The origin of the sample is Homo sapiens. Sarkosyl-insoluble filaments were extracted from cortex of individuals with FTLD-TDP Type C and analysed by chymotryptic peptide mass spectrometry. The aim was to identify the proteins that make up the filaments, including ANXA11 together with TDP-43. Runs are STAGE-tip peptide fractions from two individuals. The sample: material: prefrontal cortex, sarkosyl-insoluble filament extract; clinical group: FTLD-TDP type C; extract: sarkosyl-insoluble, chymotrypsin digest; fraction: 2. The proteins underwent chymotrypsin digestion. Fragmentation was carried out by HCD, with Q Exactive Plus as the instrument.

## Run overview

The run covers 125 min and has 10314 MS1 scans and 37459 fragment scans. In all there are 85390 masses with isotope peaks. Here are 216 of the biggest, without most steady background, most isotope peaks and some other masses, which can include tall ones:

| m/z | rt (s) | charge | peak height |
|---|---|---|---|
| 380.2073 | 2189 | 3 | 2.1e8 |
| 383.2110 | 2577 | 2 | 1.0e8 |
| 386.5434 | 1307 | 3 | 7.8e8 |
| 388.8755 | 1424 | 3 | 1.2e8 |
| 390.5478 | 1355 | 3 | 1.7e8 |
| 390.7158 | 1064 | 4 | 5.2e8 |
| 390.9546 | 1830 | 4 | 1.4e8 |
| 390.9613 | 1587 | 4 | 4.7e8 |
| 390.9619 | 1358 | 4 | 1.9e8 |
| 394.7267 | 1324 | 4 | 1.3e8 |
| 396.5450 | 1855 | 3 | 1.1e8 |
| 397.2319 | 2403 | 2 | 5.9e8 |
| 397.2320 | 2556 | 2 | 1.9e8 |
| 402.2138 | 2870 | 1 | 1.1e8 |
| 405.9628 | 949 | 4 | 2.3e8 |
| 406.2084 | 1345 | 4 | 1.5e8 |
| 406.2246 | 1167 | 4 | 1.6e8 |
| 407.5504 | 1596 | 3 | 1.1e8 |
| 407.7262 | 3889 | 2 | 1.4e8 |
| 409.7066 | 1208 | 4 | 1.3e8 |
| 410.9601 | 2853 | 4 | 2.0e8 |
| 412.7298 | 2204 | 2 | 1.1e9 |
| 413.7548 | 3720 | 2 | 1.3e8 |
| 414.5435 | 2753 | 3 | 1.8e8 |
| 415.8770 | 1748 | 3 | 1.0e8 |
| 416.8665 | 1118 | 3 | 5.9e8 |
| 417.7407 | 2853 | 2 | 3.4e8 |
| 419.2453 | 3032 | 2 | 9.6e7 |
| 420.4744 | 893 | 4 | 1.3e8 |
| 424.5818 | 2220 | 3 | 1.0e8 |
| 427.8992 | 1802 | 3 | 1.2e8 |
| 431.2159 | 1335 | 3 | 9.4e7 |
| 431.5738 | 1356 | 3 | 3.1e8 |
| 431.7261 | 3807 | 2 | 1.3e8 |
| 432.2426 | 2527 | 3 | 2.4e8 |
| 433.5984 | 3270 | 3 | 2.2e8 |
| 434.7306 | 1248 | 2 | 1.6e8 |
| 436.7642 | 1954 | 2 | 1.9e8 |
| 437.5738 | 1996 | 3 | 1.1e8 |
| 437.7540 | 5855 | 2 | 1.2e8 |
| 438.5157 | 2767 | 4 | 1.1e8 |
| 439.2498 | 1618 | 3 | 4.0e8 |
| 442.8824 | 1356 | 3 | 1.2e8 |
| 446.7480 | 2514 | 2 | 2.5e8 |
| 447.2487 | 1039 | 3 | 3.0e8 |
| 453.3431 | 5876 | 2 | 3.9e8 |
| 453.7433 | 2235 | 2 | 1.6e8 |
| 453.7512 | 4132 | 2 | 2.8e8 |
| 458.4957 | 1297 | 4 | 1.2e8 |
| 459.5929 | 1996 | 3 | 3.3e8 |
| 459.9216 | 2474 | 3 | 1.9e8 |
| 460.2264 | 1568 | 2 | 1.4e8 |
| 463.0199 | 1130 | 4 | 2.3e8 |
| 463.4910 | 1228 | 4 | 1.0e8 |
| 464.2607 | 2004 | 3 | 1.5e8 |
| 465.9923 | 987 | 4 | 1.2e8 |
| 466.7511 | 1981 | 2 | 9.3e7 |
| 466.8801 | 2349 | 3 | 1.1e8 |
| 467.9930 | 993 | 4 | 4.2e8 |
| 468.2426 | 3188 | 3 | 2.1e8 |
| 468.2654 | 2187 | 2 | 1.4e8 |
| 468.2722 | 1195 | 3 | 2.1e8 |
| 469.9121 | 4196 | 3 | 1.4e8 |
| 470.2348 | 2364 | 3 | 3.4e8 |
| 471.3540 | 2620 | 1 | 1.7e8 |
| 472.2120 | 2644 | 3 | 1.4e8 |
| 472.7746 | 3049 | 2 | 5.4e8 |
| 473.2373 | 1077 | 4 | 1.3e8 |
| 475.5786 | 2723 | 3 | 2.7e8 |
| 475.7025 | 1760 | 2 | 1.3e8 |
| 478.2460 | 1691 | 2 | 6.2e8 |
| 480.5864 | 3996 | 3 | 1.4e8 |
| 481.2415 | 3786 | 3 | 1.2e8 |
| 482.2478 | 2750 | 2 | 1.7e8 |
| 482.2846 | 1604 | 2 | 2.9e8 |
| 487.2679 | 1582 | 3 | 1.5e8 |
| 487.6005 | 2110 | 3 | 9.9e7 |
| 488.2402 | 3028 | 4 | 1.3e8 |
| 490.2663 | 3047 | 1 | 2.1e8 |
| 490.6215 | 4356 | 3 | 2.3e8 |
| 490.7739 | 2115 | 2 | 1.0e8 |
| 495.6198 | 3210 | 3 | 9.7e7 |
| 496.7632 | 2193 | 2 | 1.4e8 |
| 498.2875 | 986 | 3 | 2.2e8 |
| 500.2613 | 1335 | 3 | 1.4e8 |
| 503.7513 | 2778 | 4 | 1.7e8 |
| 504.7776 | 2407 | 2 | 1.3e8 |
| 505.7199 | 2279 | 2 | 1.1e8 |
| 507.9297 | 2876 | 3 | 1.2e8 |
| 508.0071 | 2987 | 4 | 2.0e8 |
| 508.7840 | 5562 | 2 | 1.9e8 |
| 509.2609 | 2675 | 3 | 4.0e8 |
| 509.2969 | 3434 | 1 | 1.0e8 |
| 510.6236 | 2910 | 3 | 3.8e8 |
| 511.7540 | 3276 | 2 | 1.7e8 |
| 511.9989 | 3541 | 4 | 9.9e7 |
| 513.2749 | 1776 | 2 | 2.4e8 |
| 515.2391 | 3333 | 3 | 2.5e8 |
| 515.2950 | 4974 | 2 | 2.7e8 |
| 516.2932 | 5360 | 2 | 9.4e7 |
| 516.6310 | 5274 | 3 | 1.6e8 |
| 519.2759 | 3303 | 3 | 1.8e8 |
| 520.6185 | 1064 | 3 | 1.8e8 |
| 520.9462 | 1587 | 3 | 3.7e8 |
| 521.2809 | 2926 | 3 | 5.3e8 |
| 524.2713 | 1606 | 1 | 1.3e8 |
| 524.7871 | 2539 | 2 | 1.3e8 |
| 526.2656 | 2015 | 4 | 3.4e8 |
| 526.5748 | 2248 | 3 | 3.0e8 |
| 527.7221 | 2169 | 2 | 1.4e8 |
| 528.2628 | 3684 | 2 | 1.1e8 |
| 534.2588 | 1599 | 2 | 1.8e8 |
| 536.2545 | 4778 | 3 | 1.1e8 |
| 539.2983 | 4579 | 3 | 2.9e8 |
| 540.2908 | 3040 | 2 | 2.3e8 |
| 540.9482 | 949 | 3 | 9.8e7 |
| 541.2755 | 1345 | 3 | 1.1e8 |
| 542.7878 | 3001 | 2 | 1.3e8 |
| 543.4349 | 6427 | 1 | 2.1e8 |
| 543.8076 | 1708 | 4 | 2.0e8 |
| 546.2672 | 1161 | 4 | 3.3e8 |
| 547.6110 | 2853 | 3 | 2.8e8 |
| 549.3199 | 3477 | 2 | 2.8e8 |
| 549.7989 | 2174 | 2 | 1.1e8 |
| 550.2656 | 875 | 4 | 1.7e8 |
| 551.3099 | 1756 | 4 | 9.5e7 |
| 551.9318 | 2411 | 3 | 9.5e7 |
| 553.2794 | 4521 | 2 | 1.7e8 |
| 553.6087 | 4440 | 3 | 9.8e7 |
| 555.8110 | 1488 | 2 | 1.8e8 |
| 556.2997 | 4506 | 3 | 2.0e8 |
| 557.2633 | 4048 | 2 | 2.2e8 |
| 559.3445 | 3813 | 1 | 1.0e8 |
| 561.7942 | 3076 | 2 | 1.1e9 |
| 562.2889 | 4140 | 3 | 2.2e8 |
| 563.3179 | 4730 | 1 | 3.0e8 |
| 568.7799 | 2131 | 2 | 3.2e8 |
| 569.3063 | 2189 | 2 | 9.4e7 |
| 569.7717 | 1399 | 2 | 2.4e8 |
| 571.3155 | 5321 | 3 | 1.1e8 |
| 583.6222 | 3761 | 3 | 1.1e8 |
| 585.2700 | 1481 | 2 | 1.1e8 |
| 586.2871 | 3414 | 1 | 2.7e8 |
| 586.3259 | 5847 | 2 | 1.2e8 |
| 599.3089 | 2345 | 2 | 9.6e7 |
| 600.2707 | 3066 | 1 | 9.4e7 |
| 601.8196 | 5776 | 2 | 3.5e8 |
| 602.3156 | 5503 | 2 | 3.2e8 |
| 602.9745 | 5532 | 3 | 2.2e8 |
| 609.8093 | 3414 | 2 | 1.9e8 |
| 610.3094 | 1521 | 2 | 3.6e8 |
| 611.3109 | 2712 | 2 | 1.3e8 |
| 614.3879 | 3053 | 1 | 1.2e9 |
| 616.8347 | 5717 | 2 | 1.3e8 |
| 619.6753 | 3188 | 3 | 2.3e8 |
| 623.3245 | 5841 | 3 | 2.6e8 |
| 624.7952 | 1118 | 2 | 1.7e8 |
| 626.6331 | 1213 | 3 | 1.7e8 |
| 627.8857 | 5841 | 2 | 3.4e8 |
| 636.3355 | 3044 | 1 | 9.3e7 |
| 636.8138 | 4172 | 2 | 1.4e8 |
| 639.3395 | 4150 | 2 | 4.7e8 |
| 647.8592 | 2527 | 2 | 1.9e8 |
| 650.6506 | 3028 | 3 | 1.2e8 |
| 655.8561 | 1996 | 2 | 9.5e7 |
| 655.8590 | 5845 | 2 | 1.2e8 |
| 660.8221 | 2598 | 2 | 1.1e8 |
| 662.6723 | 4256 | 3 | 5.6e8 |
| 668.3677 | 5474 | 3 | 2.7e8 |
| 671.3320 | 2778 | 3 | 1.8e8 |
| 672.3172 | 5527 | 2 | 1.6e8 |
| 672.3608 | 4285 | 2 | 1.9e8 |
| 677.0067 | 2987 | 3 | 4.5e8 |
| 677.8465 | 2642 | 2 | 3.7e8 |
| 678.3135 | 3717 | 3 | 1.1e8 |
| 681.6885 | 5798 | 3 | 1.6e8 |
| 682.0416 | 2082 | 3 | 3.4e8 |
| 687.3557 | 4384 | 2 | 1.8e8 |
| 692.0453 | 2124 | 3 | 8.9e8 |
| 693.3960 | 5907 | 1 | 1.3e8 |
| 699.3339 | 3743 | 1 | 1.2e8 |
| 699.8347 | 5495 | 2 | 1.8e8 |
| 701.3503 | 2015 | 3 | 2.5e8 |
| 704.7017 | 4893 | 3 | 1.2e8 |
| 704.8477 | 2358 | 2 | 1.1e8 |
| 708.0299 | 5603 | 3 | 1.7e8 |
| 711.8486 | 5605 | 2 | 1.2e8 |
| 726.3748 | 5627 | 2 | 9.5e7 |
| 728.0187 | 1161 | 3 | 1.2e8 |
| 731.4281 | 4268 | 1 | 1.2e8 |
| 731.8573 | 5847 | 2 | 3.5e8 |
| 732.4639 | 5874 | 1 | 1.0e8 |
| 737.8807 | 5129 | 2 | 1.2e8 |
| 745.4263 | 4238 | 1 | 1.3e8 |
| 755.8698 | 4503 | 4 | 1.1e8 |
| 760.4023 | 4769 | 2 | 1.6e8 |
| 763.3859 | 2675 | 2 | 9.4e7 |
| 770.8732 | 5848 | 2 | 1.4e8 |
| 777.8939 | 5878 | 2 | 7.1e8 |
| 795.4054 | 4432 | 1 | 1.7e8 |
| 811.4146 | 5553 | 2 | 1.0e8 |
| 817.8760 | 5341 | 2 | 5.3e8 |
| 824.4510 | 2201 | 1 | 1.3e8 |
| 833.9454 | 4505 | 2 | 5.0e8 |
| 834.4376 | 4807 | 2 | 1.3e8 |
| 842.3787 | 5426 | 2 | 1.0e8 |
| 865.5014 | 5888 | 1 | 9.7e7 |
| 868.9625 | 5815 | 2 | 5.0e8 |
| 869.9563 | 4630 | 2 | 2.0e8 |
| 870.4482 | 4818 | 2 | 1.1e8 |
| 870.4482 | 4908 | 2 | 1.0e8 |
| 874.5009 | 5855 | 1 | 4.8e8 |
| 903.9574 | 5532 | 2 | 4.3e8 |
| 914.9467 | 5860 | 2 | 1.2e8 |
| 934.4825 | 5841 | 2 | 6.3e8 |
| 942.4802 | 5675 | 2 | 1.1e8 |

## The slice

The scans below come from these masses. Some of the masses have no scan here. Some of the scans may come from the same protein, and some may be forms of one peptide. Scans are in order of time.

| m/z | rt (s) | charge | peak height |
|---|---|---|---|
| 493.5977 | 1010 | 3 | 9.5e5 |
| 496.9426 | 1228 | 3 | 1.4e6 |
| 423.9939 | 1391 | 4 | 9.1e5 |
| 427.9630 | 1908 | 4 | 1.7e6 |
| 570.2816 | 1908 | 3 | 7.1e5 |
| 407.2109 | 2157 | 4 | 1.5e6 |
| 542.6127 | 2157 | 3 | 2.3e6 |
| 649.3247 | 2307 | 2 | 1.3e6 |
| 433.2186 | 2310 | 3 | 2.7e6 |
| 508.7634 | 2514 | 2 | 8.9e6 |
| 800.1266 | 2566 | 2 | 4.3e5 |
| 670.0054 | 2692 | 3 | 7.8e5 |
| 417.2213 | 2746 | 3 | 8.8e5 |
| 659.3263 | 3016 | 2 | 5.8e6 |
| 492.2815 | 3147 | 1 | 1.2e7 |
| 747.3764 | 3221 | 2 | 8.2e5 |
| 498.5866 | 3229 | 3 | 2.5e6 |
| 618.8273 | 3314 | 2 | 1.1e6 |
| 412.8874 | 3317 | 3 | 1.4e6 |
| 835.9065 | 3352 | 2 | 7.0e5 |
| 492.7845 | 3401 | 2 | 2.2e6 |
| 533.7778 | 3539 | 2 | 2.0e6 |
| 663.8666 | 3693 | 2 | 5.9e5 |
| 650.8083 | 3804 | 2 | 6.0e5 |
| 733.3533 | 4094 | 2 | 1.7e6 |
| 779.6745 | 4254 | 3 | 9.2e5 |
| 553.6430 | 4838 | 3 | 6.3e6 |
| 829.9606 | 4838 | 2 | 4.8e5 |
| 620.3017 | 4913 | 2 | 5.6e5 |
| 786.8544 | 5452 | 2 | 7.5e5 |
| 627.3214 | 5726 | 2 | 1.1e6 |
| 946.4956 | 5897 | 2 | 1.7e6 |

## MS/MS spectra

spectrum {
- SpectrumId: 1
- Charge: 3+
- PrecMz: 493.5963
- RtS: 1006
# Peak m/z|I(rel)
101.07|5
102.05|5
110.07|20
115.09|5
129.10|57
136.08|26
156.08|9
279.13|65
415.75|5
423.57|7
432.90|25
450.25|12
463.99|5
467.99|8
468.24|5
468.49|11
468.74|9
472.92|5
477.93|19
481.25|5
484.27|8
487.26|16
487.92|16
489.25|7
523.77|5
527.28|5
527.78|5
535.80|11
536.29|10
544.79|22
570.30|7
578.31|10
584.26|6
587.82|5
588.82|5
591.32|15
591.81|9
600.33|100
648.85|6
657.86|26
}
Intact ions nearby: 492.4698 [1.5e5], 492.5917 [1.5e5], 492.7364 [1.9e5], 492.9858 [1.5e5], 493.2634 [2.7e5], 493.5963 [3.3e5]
Peak identities: y2 +PY = 279.13 | y11^3+ = 450.25 | b9^2+ = 536.29 | b10^2+ +K = 600.33 | b11^2+ +P = 648.85 | b9-H2O^2+ = 527.28 | b9-NH3^2+ = 527.78 | b10-H2O^2+ = 591.32 | b10-NH3^2+ = 591.81 | a1 = 102.05 | p-H2O^3+ = 487.26 | Y immonium = 136.08
Putative peptide: EARTIERNTKPY selected as M+1
Confidence: 55%
Protein: Glycogen debranching enzyme (AGL, P35573), if the peptide is right

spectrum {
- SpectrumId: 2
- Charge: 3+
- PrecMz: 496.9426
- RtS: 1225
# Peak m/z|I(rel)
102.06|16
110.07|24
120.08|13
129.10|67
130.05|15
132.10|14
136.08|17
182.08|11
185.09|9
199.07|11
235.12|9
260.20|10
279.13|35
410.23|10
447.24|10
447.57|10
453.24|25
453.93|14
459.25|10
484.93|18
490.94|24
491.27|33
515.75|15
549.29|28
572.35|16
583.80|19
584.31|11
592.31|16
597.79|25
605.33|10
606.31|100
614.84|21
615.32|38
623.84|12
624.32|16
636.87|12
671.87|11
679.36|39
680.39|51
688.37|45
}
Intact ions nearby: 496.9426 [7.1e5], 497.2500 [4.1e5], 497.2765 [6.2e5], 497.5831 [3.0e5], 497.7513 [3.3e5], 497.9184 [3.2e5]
Peak identities: y1 +L = 132.10 | y2 +K = 260.20 | y10^2+ = 572.35 | y11^2+ +E = 636.87 | y12^2+ +S = 680.39 | y12^3+ = 453.93 | b1 +[Acetyl]-S = 130.05 | b9^2+ = 515.75 | b11^2+ +AK = 615.32 | b12^2+ +K = 679.36 | y12-NH3^2+ = 671.87 | b2-H2O = 199.07 | b11-H2O^2+ = 606.31 | a1 = 102.06 | p-H2O^3+ = 490.94 | p-NH3^3+ = 491.27
Putative peptide: [Acetyl]-SSEVSARRDAKKL
Confidence: 99%
Protein: Zinc finger FYVE domain-containing protein 21 (ZFYVE21, Q9BQ24)

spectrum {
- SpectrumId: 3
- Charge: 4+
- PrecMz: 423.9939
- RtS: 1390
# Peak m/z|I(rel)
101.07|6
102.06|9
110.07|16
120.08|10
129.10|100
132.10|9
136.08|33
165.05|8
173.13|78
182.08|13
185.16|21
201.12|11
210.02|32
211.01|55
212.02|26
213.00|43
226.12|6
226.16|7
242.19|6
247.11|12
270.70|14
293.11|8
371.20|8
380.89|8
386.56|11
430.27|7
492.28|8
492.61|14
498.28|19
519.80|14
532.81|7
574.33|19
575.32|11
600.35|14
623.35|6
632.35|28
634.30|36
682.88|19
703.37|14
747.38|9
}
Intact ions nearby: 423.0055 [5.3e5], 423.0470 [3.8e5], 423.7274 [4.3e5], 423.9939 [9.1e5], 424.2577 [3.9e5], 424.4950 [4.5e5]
Peak identities: y1 +Y = 182.08 | y8^2+ = 519.80 | y10^2+ +PQ = 632.35 | y11^2+ +T = 682.88 | y12^3+ +K = 498.28 | b2 +SL = 201.12 | b4 +KT = 430.27 | y2-H2O = 293.11 | y9-NH3^2+ = 575.32 | y10-H2O^2+ = 623.35 | a2 = 173.13 | Q immonium = 101.07 | E immonium = 102.06 | Y immonium = 136.08
Putative peptide: SLKTPQTEKKLKEY
Confidence: 90%
Protein: E3 ubiquitin-protein ligase UBR4 (UBR4, Q5T4S7)

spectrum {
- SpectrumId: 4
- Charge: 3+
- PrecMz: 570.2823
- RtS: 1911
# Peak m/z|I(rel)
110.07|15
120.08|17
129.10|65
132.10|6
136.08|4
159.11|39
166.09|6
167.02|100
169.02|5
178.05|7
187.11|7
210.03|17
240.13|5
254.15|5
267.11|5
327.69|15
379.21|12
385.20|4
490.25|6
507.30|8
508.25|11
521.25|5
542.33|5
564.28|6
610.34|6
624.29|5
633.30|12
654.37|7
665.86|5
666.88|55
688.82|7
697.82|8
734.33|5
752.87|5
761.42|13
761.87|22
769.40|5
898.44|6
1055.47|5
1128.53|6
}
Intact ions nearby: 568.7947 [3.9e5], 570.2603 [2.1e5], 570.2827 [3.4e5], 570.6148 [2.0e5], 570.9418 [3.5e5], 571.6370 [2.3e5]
Peak identities: y1 +F = 166.09 | y3 +GR = 379.21 | y4 +K = 507.30 | y4^2+ = 254.15 | y5 +F = 654.37 | y5^2+ = 327.69 | y6 +D = 769.40 | y6^2+ = 385.20 | y7 +E = 898.44 | y9 +TE = 1128.53 | y10^2+ +H = 633.30 | y11^2+ +E = 697.82 | y12^2+ +K = 761.87 | y12^3+ = 508.25 | b2 +SV = 187.11 | b9 = 1055.47 | y10-H2O^2+ = 624.29 | y11-H2O^2+ = 688.82 | y12-H2O^2+ = 752.87 | a2 = 159.11 | p-H2O^3+ = 564.28 | internal EH = 267.11 | H immonium = 110.07 | F immonium = 120.08
Putative peptide: SVKEHTEEDFKGRF
Confidence: 99%
Protein: Large ribosomal subunit protein mL48 (MRPL48, Q96GC5)

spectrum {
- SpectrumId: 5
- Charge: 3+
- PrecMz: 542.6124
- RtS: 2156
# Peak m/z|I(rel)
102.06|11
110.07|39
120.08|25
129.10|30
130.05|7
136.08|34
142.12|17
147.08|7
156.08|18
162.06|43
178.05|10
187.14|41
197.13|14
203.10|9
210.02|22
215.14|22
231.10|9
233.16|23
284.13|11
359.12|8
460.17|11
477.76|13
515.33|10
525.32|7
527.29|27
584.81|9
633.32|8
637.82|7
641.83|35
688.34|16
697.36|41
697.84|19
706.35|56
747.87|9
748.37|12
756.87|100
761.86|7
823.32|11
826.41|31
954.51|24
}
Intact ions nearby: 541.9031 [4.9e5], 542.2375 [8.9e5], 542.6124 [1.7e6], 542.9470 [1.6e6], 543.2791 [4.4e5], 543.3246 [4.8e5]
Peak identities: y1 +H = 156.08 | y7 = 826.41 | y8 +K = 954.51 | y8^2+ = 477.76 | y9^2+ +V = 527.29 | y10^2+ +D = 584.81 | y11^2+ +N = 641.83 | y12^2+ +E = 706.35 | y13^2+ +T = 756.87 | b2 +IT = 215.14 | y11-NH3^2+ = 633.32 | y13-H2O^2+ = 747.87 | y13-NH3^2+ = 748.37 | b2-H2O = 197.13 | a2 = 187.14 | internal TE-CO = 203.10 | internal TE = 231.10 | internal END = 359.12 | internal TEND = 460.17 | E immonium = 102.06 | H immonium = 110.07
Putative peptide: ITENDVKEGLQRSH
Confidence: 99%
Protein: ATPase WRNIP1 (WRNIP1, Q96S55)

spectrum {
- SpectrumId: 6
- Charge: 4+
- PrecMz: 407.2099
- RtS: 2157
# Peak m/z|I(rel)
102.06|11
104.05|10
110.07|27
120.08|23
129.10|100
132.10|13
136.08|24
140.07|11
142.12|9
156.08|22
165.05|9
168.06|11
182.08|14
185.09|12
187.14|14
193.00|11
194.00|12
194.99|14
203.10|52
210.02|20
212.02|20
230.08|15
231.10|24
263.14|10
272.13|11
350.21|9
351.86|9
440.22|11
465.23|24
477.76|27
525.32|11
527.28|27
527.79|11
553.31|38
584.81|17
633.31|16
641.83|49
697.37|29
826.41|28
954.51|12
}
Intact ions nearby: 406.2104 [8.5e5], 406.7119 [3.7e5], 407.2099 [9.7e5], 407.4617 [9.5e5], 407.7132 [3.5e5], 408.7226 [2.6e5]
The same neutral mass as scan 5, at another charge and at about the same time. Shared peaks include scan 5's y1, y7, y8, y8^2+, y10^2+ and y11^2+.
Peak identities: y1 +H = 156.08 | y6 = 697.37 | y7 +E = 826.41 | y8 +K = 954.51 | y8^2+ = 477.76 | y9^3+ +V = 351.86 | y10^2+ +D = 584.81 | y11^2+ +N = 641.83 | b8^2+ = 465.23 | y11-NH3^2+ = 633.31 | a2 = 187.14 | E immonium = 102.06 | H immonium = 110.07
Putative peptide: ITENDVKEGLQRSH
Confidence: 99%
Protein: ATPase WRNIP1 (WRNIP1, Q96S55)

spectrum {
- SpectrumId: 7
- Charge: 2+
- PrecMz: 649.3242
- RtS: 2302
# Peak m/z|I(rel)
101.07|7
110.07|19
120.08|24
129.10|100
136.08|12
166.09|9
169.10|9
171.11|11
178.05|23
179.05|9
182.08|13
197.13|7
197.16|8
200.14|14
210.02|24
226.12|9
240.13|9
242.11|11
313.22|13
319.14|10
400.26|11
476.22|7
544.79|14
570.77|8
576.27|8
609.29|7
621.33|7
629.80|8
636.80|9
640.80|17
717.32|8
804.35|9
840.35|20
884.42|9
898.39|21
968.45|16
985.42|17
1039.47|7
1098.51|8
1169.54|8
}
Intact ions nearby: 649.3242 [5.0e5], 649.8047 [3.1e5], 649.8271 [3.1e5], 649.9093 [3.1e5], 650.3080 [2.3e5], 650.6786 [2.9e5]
Peak identities: y1 +Y = 182.08 | y7 = 898.39 | y8 +S = 985.42 | y9 +I = 1098.51 | y10 +A = 1169.54 | b2 +KA = 200.14 | b3 +I = 313.22 | b4 +S = 400.26 | y10-H2O^2+ = 576.27 | internal PDKDNF = 717.32 | F immonium = 120.08 | Y immonium = 136.08
Putative peptide: KAISPDKDNFY
Confidence: 99%
Protein: NAD(P) transhydrogenase, mitochondrial (NNT, Q13423)

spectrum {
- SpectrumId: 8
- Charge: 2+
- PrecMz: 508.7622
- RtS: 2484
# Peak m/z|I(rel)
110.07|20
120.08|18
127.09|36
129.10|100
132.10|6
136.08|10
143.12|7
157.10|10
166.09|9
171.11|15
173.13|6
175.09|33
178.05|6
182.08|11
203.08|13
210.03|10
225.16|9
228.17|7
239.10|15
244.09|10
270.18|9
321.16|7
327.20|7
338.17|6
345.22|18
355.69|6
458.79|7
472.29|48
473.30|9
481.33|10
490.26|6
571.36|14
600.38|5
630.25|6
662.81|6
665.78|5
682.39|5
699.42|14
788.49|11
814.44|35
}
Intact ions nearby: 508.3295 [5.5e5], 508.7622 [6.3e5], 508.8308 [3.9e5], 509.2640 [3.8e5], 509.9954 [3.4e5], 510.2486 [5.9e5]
Peak identities: y4 = 472.29 | y5 +V = 571.36 | y6 +Q = 699.42 | y7 +D = 814.44 | b2 +AM = 203.08 | y6-NH3 = 682.39 | a2 = 175.09
Putative peptide: AMDQVPRVT
Confidence: 99%
Protein: NAD(P) transhydrogenase, mitochondrial (NNT, Q13423)

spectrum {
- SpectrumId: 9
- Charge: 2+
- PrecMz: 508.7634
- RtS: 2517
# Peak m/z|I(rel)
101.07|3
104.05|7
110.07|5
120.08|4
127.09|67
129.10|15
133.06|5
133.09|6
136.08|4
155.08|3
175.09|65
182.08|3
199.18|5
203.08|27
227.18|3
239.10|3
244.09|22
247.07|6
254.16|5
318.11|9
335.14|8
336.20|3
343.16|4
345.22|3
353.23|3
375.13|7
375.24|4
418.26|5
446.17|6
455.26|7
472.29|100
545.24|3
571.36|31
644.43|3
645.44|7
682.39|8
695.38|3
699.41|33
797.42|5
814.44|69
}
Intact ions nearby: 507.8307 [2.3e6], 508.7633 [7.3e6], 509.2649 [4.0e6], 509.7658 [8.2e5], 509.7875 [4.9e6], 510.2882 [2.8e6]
The same precursor as scan 8. Shared peaks include scan 8's b2, y4, y5, y6 and y7.
Peak identities: y3 +RVT = 375.24 | y4 +P = 472.29 | y5 +V = 571.36 | y6 +Q = 699.41 | y7 +D = 814.44 | b2 +AM = 203.08 | b3 +D = 318.11 | b4 +Q = 446.17 | b5 +V = 545.24 | y4-NH3 = 455.26 | y6-NH3 = 682.39 | y7-NH3 = 797.42 | a2 = 175.09 | internal DQ = 244.09 | internal MD = 247.07 | internal PR = 254.16 | internal DQV = 343.16 | internal VPR = 353.23 | internal MDQ = 375.13 | Q immonium = 101.07 | M immonium = 104.05
Putative peptide: AMDQVPRVT
Confidence: 99%
Protein: NAD(P) transhydrogenase, mitochondrial (NNT, Q13423)

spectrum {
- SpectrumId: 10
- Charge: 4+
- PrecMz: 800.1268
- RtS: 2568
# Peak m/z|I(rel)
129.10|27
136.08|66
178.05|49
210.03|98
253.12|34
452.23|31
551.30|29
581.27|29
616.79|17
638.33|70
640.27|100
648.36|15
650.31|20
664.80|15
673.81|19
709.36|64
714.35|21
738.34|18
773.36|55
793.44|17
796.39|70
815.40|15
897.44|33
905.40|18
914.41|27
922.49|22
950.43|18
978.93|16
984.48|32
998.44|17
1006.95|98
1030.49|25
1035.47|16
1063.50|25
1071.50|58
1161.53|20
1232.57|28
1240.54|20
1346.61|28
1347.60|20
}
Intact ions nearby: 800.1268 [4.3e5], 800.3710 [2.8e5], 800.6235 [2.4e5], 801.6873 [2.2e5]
Peak identities: y3 +NRY = 452.23 | y4 +V = 551.30 | y5 +S = 638.33 | y6 +A = 709.36 | y7 +S = 796.39 | y8 +T = 897.44 | y9 +S = 984.48 | y10 +S = 1071.50 | y21^2+ = 1035.47 | b7 = 773.36 | b17^2+ = 914.41 | b20^2+ +AGG = 1006.95 | b21^2+ +I = 1063.50 | b22^3+ +S = 738.34 | b17-H2O^2+ = 905.40 | b20-NH3^2+ = 998.44 | Y immonium = 136.08
Putative peptide: C[Carbamidomethyl]KVNEAAPEKPQDDSGTAGGISSTSASVNRY selected as M+1
Confidence: 90%
Protein: E3 ubiquitin-protein ligase UBR4 (UBR4, Q5T4S7)

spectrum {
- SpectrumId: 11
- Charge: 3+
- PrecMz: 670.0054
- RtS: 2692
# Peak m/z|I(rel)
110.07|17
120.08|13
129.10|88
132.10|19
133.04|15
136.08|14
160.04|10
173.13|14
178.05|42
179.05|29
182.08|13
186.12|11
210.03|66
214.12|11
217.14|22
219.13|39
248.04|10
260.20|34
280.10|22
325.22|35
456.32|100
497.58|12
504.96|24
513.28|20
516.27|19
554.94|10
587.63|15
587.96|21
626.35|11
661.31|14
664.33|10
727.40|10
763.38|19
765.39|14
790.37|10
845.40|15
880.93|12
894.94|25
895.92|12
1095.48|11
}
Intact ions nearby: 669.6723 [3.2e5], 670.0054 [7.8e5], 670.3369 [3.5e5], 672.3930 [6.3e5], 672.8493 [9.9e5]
Peak identities: y1 +L = 132.10 | y2 +S = 219.13 | b4 = 513.28 | b6 +IT = 727.40 | b12^2+ = 765.39 | b13^2+ +C[Carbamidomethyl] = 845.40 | b14^2+ +V = 894.94 | C(cam) immonium = 133.04
Putative peptide: RLNEITKEKEQC[Carbamidomethyl]C[Carbamidomethyl]VSL selected as M+1
Confidence: 90%
Protein: Glycogen debranching enzyme (AGL, P35573)

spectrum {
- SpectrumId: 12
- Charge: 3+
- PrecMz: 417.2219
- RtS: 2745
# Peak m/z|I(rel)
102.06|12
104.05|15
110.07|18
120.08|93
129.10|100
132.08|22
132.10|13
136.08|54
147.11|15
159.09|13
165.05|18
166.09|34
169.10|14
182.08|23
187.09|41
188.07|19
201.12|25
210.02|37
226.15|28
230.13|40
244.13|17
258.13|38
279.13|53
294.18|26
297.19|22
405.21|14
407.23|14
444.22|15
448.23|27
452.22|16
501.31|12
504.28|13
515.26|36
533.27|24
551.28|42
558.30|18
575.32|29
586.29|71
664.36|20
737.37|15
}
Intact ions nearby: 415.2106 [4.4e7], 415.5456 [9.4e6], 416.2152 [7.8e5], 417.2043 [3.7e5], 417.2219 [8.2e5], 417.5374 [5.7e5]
Peak identities: y1 +K = 147.11 | y2 +F = 294.18 | y4 +EQ = 551.28 | y5 +L = 664.36 | b4 = 444.22 | b5 +A = 515.26 | b6 +A = 586.29 | y1-H2O = 129.10 | y3-NH3 = 405.21 | y4-H2O = 533.27 | a6 = 558.30 | E immonium = 102.06 | F immonium = 120.08
Putative peptide: DTRAAALEQFK
Confidence: 99%
Protein: NAD(P) transhydrogenase, mitochondrial (NNT, Q13423)

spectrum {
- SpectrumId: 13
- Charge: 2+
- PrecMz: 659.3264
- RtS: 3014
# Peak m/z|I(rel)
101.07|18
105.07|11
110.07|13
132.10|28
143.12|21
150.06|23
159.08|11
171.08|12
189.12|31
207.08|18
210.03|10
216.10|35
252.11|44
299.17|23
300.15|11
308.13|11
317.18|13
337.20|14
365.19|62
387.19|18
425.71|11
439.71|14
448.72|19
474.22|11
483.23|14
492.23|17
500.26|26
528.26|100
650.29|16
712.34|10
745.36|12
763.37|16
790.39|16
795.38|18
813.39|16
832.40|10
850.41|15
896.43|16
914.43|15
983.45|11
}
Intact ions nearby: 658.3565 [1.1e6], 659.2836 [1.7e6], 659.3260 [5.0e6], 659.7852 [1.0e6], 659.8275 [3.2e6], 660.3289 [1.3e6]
Peak identities: y1 +L = 132.10 | y2 +G = 189.12 | y3 +Q = 317.18 | y8 = 790.39 | b3 +GGH = 252.11 | b4 +L = 365.19 | b5 +Y = 528.26 | b7 +PS = 712.34 | b8 +T = 813.39 | b9 +T = 914.43 | y3-H2O = 299.17 | y3-NH3 = 300.15 | y4-NH3 = 387.19 | b8-H2O = 795.38 | b9-H2O = 896.43 | b9-H2O^2+ = 448.72 | b10-H2O = 983.45 | b10-H2O^2+ = 492.23 | a4 = 337.20 | a5 = 500.26 | internal SQ = 216.10 | internal PSTTS = 474.22 | Q immonium = 101.07 | H immonium = 110.07
Putative peptide: GGHLYPSTTSQGL
Confidence: 99%
Protein: NAD(P) transhydrogenase, mitochondrial (NNT, Q13423)

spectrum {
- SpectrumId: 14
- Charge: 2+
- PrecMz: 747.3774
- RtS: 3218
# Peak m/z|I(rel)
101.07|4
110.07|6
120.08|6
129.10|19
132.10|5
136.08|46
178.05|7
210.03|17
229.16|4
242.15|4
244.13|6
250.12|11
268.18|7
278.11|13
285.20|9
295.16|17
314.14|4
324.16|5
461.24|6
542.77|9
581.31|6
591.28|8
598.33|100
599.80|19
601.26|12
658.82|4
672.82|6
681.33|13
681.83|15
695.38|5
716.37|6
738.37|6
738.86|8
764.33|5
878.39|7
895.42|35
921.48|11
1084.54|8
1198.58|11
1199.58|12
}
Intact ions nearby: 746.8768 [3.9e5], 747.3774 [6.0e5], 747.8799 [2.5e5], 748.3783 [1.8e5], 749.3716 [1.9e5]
Peak identities: y1 +L = 132.10 | y2 +Y = 295.16 | y7 = 895.42 | b2 +KR = 285.20 | b5 +PTD = 598.33 | b6 +P = 695.38 | b8 +PE = 921.48 | b8^2+ = 461.24 | b9 +Y = 1084.54 | b9^2+ = 542.77 | b10 +N = 1198.58 | b10^2+ = 599.80 | b11^2+ +Y = 681.33 | y7-NH3 = 878.39 | b2-NH3 = 268.18 | b5-NH3 = 581.31 | b10-NH3^2+ = 591.28 | b11-NH3^2+ = 672.82 | internal YN-CO = 250.12 | internal YN = 278.11 | internal PTD = 314.14 | internal PPE = 324.16 | internal PPEYN = 601.26 | internal PPEYNY = 764.33 | Y immonium = 136.08 | b11^2+ iso1 = 681.83 | b10 iso1 = 1199.58
Putative peptide: KRPTDPPEYNYL selected as M+1
Confidence: 99%
Protein: NAD(P) transhydrogenase, mitochondrial (NNT, Q13423)

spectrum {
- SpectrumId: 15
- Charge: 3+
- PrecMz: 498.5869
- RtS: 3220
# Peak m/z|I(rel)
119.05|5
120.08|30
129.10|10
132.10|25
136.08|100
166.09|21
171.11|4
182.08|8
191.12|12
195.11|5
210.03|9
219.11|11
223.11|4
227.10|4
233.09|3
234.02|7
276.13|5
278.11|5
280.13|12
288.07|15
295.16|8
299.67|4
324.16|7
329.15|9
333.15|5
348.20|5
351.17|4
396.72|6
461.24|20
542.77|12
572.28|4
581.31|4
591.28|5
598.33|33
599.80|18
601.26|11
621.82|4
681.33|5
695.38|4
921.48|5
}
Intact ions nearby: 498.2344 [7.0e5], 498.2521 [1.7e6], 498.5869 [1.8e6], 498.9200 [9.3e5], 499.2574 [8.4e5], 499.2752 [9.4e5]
Peak identities: y1 +L = 132.10 | y2 +Y = 295.16 | b5 = 598.33 | b5^2+ = 299.67 | b6 +P = 695.38 | b6^2+ = 348.20 | b7^2+ +P = 396.72 | b8 +E = 921.48 | b8^2+ = 461.24 | b9^2+ +Y = 542.77 | b10^2+ +N = 599.80 | b11^2+ +Y = 681.33 | b5-NH3 = 581.31 | b10-NH3^2+ = 591.28 | internal PP = 195.11 | internal PE = 227.10 | internal YN = 278.11 | internal PPE = 324.16 | internal PPEYN = 601.26 | Y immonium = 136.08
Putative peptide: KRPTDPPEYNYL selected as M+1
Confidence: 99%
Protein: NAD(P) transhydrogenase, mitochondrial (NNT, Q13423)

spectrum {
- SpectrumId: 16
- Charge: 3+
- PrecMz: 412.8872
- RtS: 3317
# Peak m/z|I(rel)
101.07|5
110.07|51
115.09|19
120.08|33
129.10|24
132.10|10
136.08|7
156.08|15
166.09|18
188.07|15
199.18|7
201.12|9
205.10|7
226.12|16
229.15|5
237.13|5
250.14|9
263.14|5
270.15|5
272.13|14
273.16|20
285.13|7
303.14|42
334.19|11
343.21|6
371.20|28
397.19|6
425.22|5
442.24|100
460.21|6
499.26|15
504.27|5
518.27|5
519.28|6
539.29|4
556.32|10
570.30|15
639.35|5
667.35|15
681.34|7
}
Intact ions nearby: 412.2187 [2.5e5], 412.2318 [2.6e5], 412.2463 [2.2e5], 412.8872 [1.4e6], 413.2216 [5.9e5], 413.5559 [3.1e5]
Peak identities: y1 +F = 166.09 | y2 +H = 303.14 | y4 +PV = 499.26 | y4^2+ = 250.14 | y5 +A = 570.30 | b2 +RD = 272.13 | b3 +V = 371.20 | b4 +A = 442.24 | b5 +P = 539.29 | b5^2+ = 270.15 | b6 +Q = 667.35 | y2-H2O = 285.13 | y6-NH3 = 681.34 | b4-NH3 = 425.22 | a3 = 343.21 | a6 = 639.35 | internal PQ = 226.12 | internal VH = 237.13 | internal PVH = 334.19 | Q immonium = 101.07 | H immonium = 110.07 | F immonium = 120.08
Putative peptide: RDVAPQAPVHF
Confidence: 99%
Protein: Adenosine 5'-monophosphoramidase HINT2 (HINT2, Q9BX68)

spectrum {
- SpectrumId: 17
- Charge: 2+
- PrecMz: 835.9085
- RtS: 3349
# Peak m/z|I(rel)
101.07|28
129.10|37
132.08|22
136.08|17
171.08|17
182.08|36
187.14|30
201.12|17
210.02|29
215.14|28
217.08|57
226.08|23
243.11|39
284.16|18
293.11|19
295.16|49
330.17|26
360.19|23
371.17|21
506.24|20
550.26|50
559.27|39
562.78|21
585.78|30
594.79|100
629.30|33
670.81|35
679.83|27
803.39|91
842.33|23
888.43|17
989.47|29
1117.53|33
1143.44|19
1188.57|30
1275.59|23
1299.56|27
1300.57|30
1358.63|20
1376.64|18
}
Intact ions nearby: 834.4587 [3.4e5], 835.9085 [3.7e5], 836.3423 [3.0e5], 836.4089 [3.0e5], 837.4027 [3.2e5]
Peak identities: y1 +Y = 182.08 | y2 +L = 295.16 | b2 +TD = 217.08 | b3 +L = 330.17 | b8 = 888.43 | b9 +T = 989.47 | b10 +Q = 1117.53 | b10^2+ = 559.27 | b11 +A = 1188.57 | b11^2+ = 594.79 | b12 +S = 1275.59 | b13 +T = 1376.64 | b10-H2O^2+ = 550.26 | b11-H2O^2+ = 585.78 | b12-H2O^2+ = 629.30 | b13-H2O = 1358.63 | b13-H2O^2+ = 679.83 | internal TL-CO = 187.14 | internal TL = 215.14 | Q immonium = 101.07 | Y immonium = 136.08
Putative peptide: TDLPSRM[Oxidation]ATQASTLY
Confidence: 99%
Protein: NAD(P) transhydrogenase, mitochondrial (NNT, Q13423)

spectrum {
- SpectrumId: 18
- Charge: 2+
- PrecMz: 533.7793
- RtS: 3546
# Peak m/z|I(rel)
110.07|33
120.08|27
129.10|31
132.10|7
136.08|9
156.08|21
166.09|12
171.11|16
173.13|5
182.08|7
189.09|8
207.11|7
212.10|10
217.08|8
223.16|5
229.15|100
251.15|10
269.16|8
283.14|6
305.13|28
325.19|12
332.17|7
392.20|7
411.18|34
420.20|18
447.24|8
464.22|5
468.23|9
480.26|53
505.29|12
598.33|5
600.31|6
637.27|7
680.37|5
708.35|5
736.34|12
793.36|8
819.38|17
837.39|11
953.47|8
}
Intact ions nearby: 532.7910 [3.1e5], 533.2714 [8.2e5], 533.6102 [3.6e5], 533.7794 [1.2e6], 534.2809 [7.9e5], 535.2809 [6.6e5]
Peak identities: y1 +H = 156.08 | y2 +L = 269.16 | y4 +PN = 480.26 | y6 +SI = 680.37 | y9 +GTD = 953.47 | b2 +IG = 171.11 | y2-H2O = 251.15 | y9-H2O^2+ = 468.23 | internal IPN = 325.19 | H immonium = 110.07
Putative peptide: IGTDSIPNLH
Confidence: 99%
Protein: E3 ubiquitin-protein ligase UBR4 (UBR4, Q5T4S7)

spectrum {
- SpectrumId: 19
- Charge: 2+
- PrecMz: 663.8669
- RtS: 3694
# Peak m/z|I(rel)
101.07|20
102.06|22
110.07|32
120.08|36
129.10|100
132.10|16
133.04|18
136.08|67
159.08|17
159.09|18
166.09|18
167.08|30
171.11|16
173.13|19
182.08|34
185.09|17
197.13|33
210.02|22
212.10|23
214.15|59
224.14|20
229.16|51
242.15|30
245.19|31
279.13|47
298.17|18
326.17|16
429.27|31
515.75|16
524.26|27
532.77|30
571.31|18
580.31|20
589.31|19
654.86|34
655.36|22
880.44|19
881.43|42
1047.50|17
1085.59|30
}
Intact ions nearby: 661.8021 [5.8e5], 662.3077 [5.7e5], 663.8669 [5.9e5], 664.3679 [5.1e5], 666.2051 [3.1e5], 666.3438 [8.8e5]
Peak identities: y1 +L = 132.10 | y2 +L = 245.19 | y4 +PS = 429.27 | y10 = 1085.59 | b2 +QL = 242.15 | b2-H2O = 224.14 | b3-NH3 = 326.17 | b8-H2O = 880.44 | b8-NH3 = 881.43 | b10-H2O^2+ = 532.77 | b11-H2O^2+ = 589.31 | a1 = 101.07 | a2 = 214.15 | p-H2O^2+ = 654.86 | p-NH3^2+ = 655.36 | internal PSL = 298.17 | E immonium = 102.06
Putative peptide: QLTEKSPNPSLL
Confidence: 90%
Protein: E3 ubiquitin-protein ligase UBR4 (UBR4, Q5T4S7)

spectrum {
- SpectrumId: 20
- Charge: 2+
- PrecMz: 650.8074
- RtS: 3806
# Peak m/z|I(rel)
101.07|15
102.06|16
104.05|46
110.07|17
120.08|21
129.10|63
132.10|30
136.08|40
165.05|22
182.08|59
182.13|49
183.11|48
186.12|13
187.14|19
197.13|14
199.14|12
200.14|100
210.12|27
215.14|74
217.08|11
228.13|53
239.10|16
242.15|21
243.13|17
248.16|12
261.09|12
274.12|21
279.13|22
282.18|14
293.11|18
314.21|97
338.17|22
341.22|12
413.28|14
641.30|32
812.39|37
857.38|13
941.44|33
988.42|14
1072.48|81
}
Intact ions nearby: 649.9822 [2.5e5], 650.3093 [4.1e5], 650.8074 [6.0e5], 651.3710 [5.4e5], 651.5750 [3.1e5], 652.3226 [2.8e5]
Peak identities: y1 +Y = 182.08 | y6 = 812.39 | y7 +E = 941.44 | y8 +M = 1072.48 | b2 +QV = 228.13 | b2-H2O = 210.12 | b7-NH3 = 857.38 | b8-NH3 = 988.42 | a1 = 101.07 | a2 = 200.14 | p-H2O^2+ = 641.30 | internal ME = 261.09 | E immonium = 102.06 | M immonium = 104.05 | Y immonium = 136.08
Putative peptide: QVMETERMIY selected as M+1
Confidence: 90%
Protein: Serine/threonine-protein kinase SIK3 (SIK3, Q9Y2K2)

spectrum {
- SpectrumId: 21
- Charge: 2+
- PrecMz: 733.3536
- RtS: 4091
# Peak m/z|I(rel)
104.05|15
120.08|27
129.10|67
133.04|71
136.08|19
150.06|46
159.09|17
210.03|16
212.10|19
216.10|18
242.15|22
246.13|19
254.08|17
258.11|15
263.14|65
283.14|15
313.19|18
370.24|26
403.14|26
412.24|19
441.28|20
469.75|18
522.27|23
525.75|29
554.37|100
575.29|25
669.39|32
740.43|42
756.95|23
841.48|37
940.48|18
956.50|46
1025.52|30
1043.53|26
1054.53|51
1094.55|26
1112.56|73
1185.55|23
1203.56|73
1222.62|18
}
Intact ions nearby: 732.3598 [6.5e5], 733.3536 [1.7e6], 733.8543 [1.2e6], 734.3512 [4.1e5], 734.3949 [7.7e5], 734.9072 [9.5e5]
Peak identities: y1 +M = 150.06 | y2 +I = 263.14 | b3 +KIQ = 370.24 | b4 +A = 441.28 | b5 +I = 554.37 | b6 +D = 669.39 | b7 +A = 740.43 | b8 +T = 841.48 | b9 +D = 956.50 | b10 +S = 1043.53 | b10^2+ = 522.27 | b11 +C[Carbamidomethyl] = 1203.56 | b8-H2O^2+ = 412.24 | b9-H2O^2+ = 469.75 | b10-H2O = 1025.52 | b11-H2O = 1185.55 | internal IQ = 242.15 | internal IQA = 313.19 | internal DATD = 403.14 | M immonium = 104.05 | C(cam) immonium = 133.04
Putative peptide: KIQAIDATDSC[Carbamidomethyl]IM
Confidence: 99%
Protein: ATP synthase subunit s, mitochondrial (DMAC2L, Q99766)

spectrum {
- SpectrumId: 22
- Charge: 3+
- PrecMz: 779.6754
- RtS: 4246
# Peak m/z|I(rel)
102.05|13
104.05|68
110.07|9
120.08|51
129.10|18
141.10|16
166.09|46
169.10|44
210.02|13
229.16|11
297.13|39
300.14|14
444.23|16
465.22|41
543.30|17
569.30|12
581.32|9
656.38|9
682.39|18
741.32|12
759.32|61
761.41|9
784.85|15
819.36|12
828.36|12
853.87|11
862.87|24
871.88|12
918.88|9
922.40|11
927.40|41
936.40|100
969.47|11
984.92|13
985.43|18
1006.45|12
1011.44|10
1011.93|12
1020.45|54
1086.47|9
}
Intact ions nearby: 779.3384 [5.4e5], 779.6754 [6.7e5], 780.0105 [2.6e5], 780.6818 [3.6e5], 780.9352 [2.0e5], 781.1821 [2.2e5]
Peak identities: y1 +F = 166.09 | y2 +M = 297.13 | y4 +PA = 465.22 | b7 = 759.32 | b9 +PL = 969.47 | b15^2+ = 784.85 | b16^2+ +S = 828.36 | b17^2+ +S = 871.88 | b18^2+ +E = 936.40 | b19^2+ +P = 984.92 | b20^2+ +A = 1020.45 | b16-H2O^2+ = 819.36 | b17-H2O^2+ = 862.87 | b18-H2O^2+ = 927.40 | b20-H2O^2+ = 1011.44 | b20-NH3^2+ = 1011.93 | internal PA-CO = 141.10 | internal PA = 169.10 | internal PAM = 300.14 | E immonium = 102.05 | M immonium = 104.05 | H immonium = 110.07 | F immonium = 120.08 | b19^2+ iso1 = 985.43
Putative peptide: DSSRPTDPLSHSSNSSSEPAMF selected as M+1
Confidence: 90%
Protein: ATPase WRNIP1 (WRNIP1, Q96S55)

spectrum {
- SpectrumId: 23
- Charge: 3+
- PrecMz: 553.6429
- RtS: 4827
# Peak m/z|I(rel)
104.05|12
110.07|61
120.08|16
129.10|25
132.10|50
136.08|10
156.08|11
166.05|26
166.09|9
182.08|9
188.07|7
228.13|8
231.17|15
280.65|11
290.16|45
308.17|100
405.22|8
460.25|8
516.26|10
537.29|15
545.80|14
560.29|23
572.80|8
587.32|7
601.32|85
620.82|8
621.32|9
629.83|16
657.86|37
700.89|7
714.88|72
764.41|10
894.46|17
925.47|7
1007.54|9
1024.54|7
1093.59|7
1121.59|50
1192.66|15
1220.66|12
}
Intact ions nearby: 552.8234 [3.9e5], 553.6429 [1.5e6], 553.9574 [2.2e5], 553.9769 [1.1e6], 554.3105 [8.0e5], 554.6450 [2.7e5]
Peak identities: y1 +L = 132.10 | y2 +V = 231.17 | b3 +GIH = 308.17 | b4 +P = 405.22 | b9^2+ = 460.25 | b11^2+ +PG = 537.29 | b12^2+ +Q = 601.32 | b13^2+ +L = 657.86 | b14^2+ +N = 714.88 | b15^2+ +V = 764.41 | b3-H2O = 290.16 | internal LN = 228.13 | M immonium = 104.05 | H immonium = 110.07
Putative peptide: GIHPVAGRMPGQLNVL
Confidence: 99%
Protein: NAD(P) transhydrogenase, mitochondrial (NNT, Q13423)

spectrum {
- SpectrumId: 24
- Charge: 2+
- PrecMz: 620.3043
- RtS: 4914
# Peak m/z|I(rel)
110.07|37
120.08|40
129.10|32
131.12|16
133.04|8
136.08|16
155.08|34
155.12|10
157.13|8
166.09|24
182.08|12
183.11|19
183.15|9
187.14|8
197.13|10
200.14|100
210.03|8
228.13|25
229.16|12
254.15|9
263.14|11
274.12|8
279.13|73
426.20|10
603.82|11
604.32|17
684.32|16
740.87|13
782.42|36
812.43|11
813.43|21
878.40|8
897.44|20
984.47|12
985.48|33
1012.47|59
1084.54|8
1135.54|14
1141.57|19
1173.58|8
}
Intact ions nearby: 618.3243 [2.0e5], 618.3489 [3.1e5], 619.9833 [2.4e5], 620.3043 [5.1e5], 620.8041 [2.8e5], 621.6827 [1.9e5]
Peak identities: y1 +F = 166.09 | y6 = 782.42 | y7 +D = 897.44 | y8 +D = 1012.47 | b2 +NL = 228.13 | b7 = 878.40 | a2 = 200.14 | F immonium = 120.08 | Y immonium = 136.08
Putative peptide: NLDDYRTPVF
Confidence: 99%
Protein: E3 ubiquitin-protein ligase UBR4 (UBR4, Q5T4S7)

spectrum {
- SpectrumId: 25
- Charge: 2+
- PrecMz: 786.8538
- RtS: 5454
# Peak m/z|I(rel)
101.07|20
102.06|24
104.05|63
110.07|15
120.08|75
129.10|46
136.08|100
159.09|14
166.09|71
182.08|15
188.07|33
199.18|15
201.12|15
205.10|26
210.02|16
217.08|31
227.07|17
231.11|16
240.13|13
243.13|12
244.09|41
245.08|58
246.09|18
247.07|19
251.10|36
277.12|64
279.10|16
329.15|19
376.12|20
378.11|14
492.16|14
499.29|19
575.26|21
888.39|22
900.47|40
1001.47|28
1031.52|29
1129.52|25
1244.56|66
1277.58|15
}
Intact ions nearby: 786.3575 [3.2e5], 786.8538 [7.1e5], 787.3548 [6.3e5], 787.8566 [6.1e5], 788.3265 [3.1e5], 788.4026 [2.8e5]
Peak identities: y1 +F = 166.09 | y2 +Y = 329.15 | b5 = 575.26 | b8 +PDT = 888.39 | b9 +L = 1001.47 | b10 +Q = 1129.52 | b11 +D = 1244.56 | internal DT = 217.08 | internal QD = 244.09 | internal DY-CO = 251.10 | internal DY = 279.10 | Q immonium = 101.07 | M immonium = 104.05 | F immonium = 120.08 | Y immonium = 136.08
Putative peptide: ADTMRPDTLQDYF
Confidence: 99%
Protein: ATPase WRNIP1 (WRNIP1, Q96S55)

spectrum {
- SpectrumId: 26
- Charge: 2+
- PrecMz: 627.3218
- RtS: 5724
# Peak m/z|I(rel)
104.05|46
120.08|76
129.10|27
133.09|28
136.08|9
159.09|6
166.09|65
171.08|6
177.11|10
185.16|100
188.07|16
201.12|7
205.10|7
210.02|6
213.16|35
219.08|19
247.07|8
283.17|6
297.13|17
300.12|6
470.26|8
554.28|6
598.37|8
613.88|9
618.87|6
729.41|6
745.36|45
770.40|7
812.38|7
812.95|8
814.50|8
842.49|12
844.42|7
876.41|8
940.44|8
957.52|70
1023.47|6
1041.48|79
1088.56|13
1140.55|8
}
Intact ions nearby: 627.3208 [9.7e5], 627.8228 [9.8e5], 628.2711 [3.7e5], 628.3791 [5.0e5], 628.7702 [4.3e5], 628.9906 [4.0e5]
Peak identities: y1 +F = 166.09 | y2 +M = 297.13 | y6 = 812.38 | y7 +Q = 940.44 | y8 +T = 1041.48 | y9 +V = 1140.55 | b2 +LV = 213.16 | b5 +TQR = 598.37 | b6 +M = 729.41 | b7 +L = 842.49 | b8 +D = 957.52 | b9 +M = 1088.56 | y8-H2O = 1023.47 | b8-H2O^2+ = 470.26 | a2 = 185.16 | a7 = 814.50 | internal VT = 201.12 | internal DM-CO = 219.08 | internal DM = 247.07 | M immonium = 104.05 | F immonium = 120.08
Putative peptide: LVTQRMLDMF
Confidence: 99%
Protein: NAD(P) transhydrogenase, mitochondrial (NNT, Q13423)

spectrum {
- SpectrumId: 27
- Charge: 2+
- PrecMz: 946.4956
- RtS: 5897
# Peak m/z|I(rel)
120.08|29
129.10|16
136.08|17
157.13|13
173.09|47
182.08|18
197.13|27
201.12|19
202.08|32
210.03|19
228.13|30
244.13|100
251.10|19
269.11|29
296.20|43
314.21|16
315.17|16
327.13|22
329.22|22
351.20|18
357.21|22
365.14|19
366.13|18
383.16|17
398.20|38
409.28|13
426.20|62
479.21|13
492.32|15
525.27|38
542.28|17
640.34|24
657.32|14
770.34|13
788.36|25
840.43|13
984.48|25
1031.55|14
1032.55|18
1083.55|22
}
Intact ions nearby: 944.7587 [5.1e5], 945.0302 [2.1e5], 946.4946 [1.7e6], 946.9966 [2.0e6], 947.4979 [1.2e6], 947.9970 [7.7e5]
Peak identities: y1 +Y = 182.08 | y2 +S = 269.11 | y3 +N = 383.16 | b2 +TA = 173.09 | b3 +A = 244.13 | b4 +I = 357.21 | b8 = 657.32 | b9 +M = 788.36 | b11 +PV = 984.48 | b12 +V = 1083.55 | y2-H2O = 251.10 | y3-H2O = 365.14 | y3-NH3 = 366.13 | b9-H2O = 770.34 | a4 = 329.22 | internal PV = 197.13 | internal TV = 201.12 | internal NS = 202.08 | internal LN = 228.13 | internal PVV = 296.20 | internal VIT = 314.21 | internal LNS = 315.17 | internal PVVI = 409.28 | Y immonium = 136.08
Putative peptide: TAAIGGADMPVVITVLNSY
Confidence: 99%
Protein: NAD(P) transhydrogenase, mitochondrial (NNT, Q13423)

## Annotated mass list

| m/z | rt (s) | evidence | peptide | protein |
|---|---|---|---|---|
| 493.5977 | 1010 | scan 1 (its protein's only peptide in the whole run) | EARTIERNTKPY selected as M+1 (uncertain) | AGL, if the peptide is right (rests on one peptide) |
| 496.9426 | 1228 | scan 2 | [Acetyl]-SSEVSARRDAKKL | ZFYVE21 |
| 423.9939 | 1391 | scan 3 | SLKTPQTEKKLKEY | UBR4 |
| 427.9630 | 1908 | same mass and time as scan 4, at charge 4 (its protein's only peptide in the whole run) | SVKEHTEEDFKGRF | MRPL48 (rests on one peptide) |
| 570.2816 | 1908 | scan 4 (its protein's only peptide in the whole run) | SVKEHTEEDFKGRF | MRPL48 (rests on one peptide) |
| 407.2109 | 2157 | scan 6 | ITENDVKEGLQRSH | WRNIP1 |
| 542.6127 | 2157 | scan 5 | ITENDVKEGLQRSH | WRNIP1 |
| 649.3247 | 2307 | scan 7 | KAISPDKDNFY | NNT |
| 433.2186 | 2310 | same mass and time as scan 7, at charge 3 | KAISPDKDNFY | NNT |
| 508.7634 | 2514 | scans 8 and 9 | AMDQVPRVT | NNT |
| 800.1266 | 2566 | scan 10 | C[Carbamidomethyl]KVNEAAPEKPQDDSGTAGGISSTSASVNRY selected as M+1 | UBR4 |
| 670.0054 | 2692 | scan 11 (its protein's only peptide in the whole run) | RLNEITKEKEQC[Carbamidomethyl]C[Carbamidomethyl]VSL selected as M+1 | AGL (rests on one peptide) |
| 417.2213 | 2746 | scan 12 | DTRAAALEQFK | NNT |
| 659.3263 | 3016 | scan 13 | GGHLYPSTTSQGL | NNT |
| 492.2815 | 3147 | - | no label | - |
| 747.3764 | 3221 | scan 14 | KRPTDPPEYNYL selected as M+1 | NNT |
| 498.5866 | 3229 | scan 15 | KRPTDPPEYNYL selected as M+1 | NNT |
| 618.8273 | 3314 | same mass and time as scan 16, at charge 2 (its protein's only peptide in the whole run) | RDVAPQAPVHF | HINT2 (rests on one peptide) |
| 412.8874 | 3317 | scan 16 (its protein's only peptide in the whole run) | RDVAPQAPVHF | HINT2 (rests on one peptide) |
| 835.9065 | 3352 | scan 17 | TDLPSRM[Oxidation]ATQASTLY | NNT |
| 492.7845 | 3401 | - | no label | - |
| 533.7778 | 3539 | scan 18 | IGTDSIPNLH | UBR4 |
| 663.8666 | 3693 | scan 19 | QLTEKSPNPSLL | UBR4 |
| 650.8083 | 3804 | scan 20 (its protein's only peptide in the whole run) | QVMETERMIY selected as M+1 | SIK3 (rests on one peptide) |
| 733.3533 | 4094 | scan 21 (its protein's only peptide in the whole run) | KIQAIDATDSC[Carbamidomethyl]IM | DMAC2L (rests on one peptide) |
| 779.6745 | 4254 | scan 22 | DSSRPTDPLSHSSNSSSEPAMF selected as M+1 | WRNIP1 |
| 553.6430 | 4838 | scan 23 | GIHPVAGRMPGQLNVL | NNT |
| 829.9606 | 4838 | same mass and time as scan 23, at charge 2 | GIHPVAGRMPGQLNVL | NNT |
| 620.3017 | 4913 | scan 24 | NLDDYRTPVF | UBR4 |
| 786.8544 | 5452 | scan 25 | ADTMRPDTLQDYF | WRNIP1 |
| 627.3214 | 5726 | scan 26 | LVTQRMLDMF | NNT |
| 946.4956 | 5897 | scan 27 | TAAIGGADMPVVITVLNSY | NNT |

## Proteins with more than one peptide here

- Scans 3, 10, 18, 19 and 24: 5 peptides of E3 ubiquitin-protein ligase UBR4 (UBR4, Q5T4S7). These scans cover residues 1436-1447, 3476-3489, 3765-3795, 4321-4330 and 4740-4749 of its 5183 residues.
- Scans 5, 6, 22 and 25: 3 peptides of ATPase WRNIP1 (WRNIP1, Q96S55). These scans cover residues 228-240, 402-423 and 476-489 of its 665 residues.
- Scans 7, 8, 9, 12, 13, 14, 15, 17, 23, 26 and 27: 9 peptides of NAD(P) transhydrogenase, mitochondrial (NNT, Q13423). These scans cover residues 176-184, 257-267, 374-388, 397-407, 547-559, 576-597, 823-841 and 961-976 of its 1086 residues.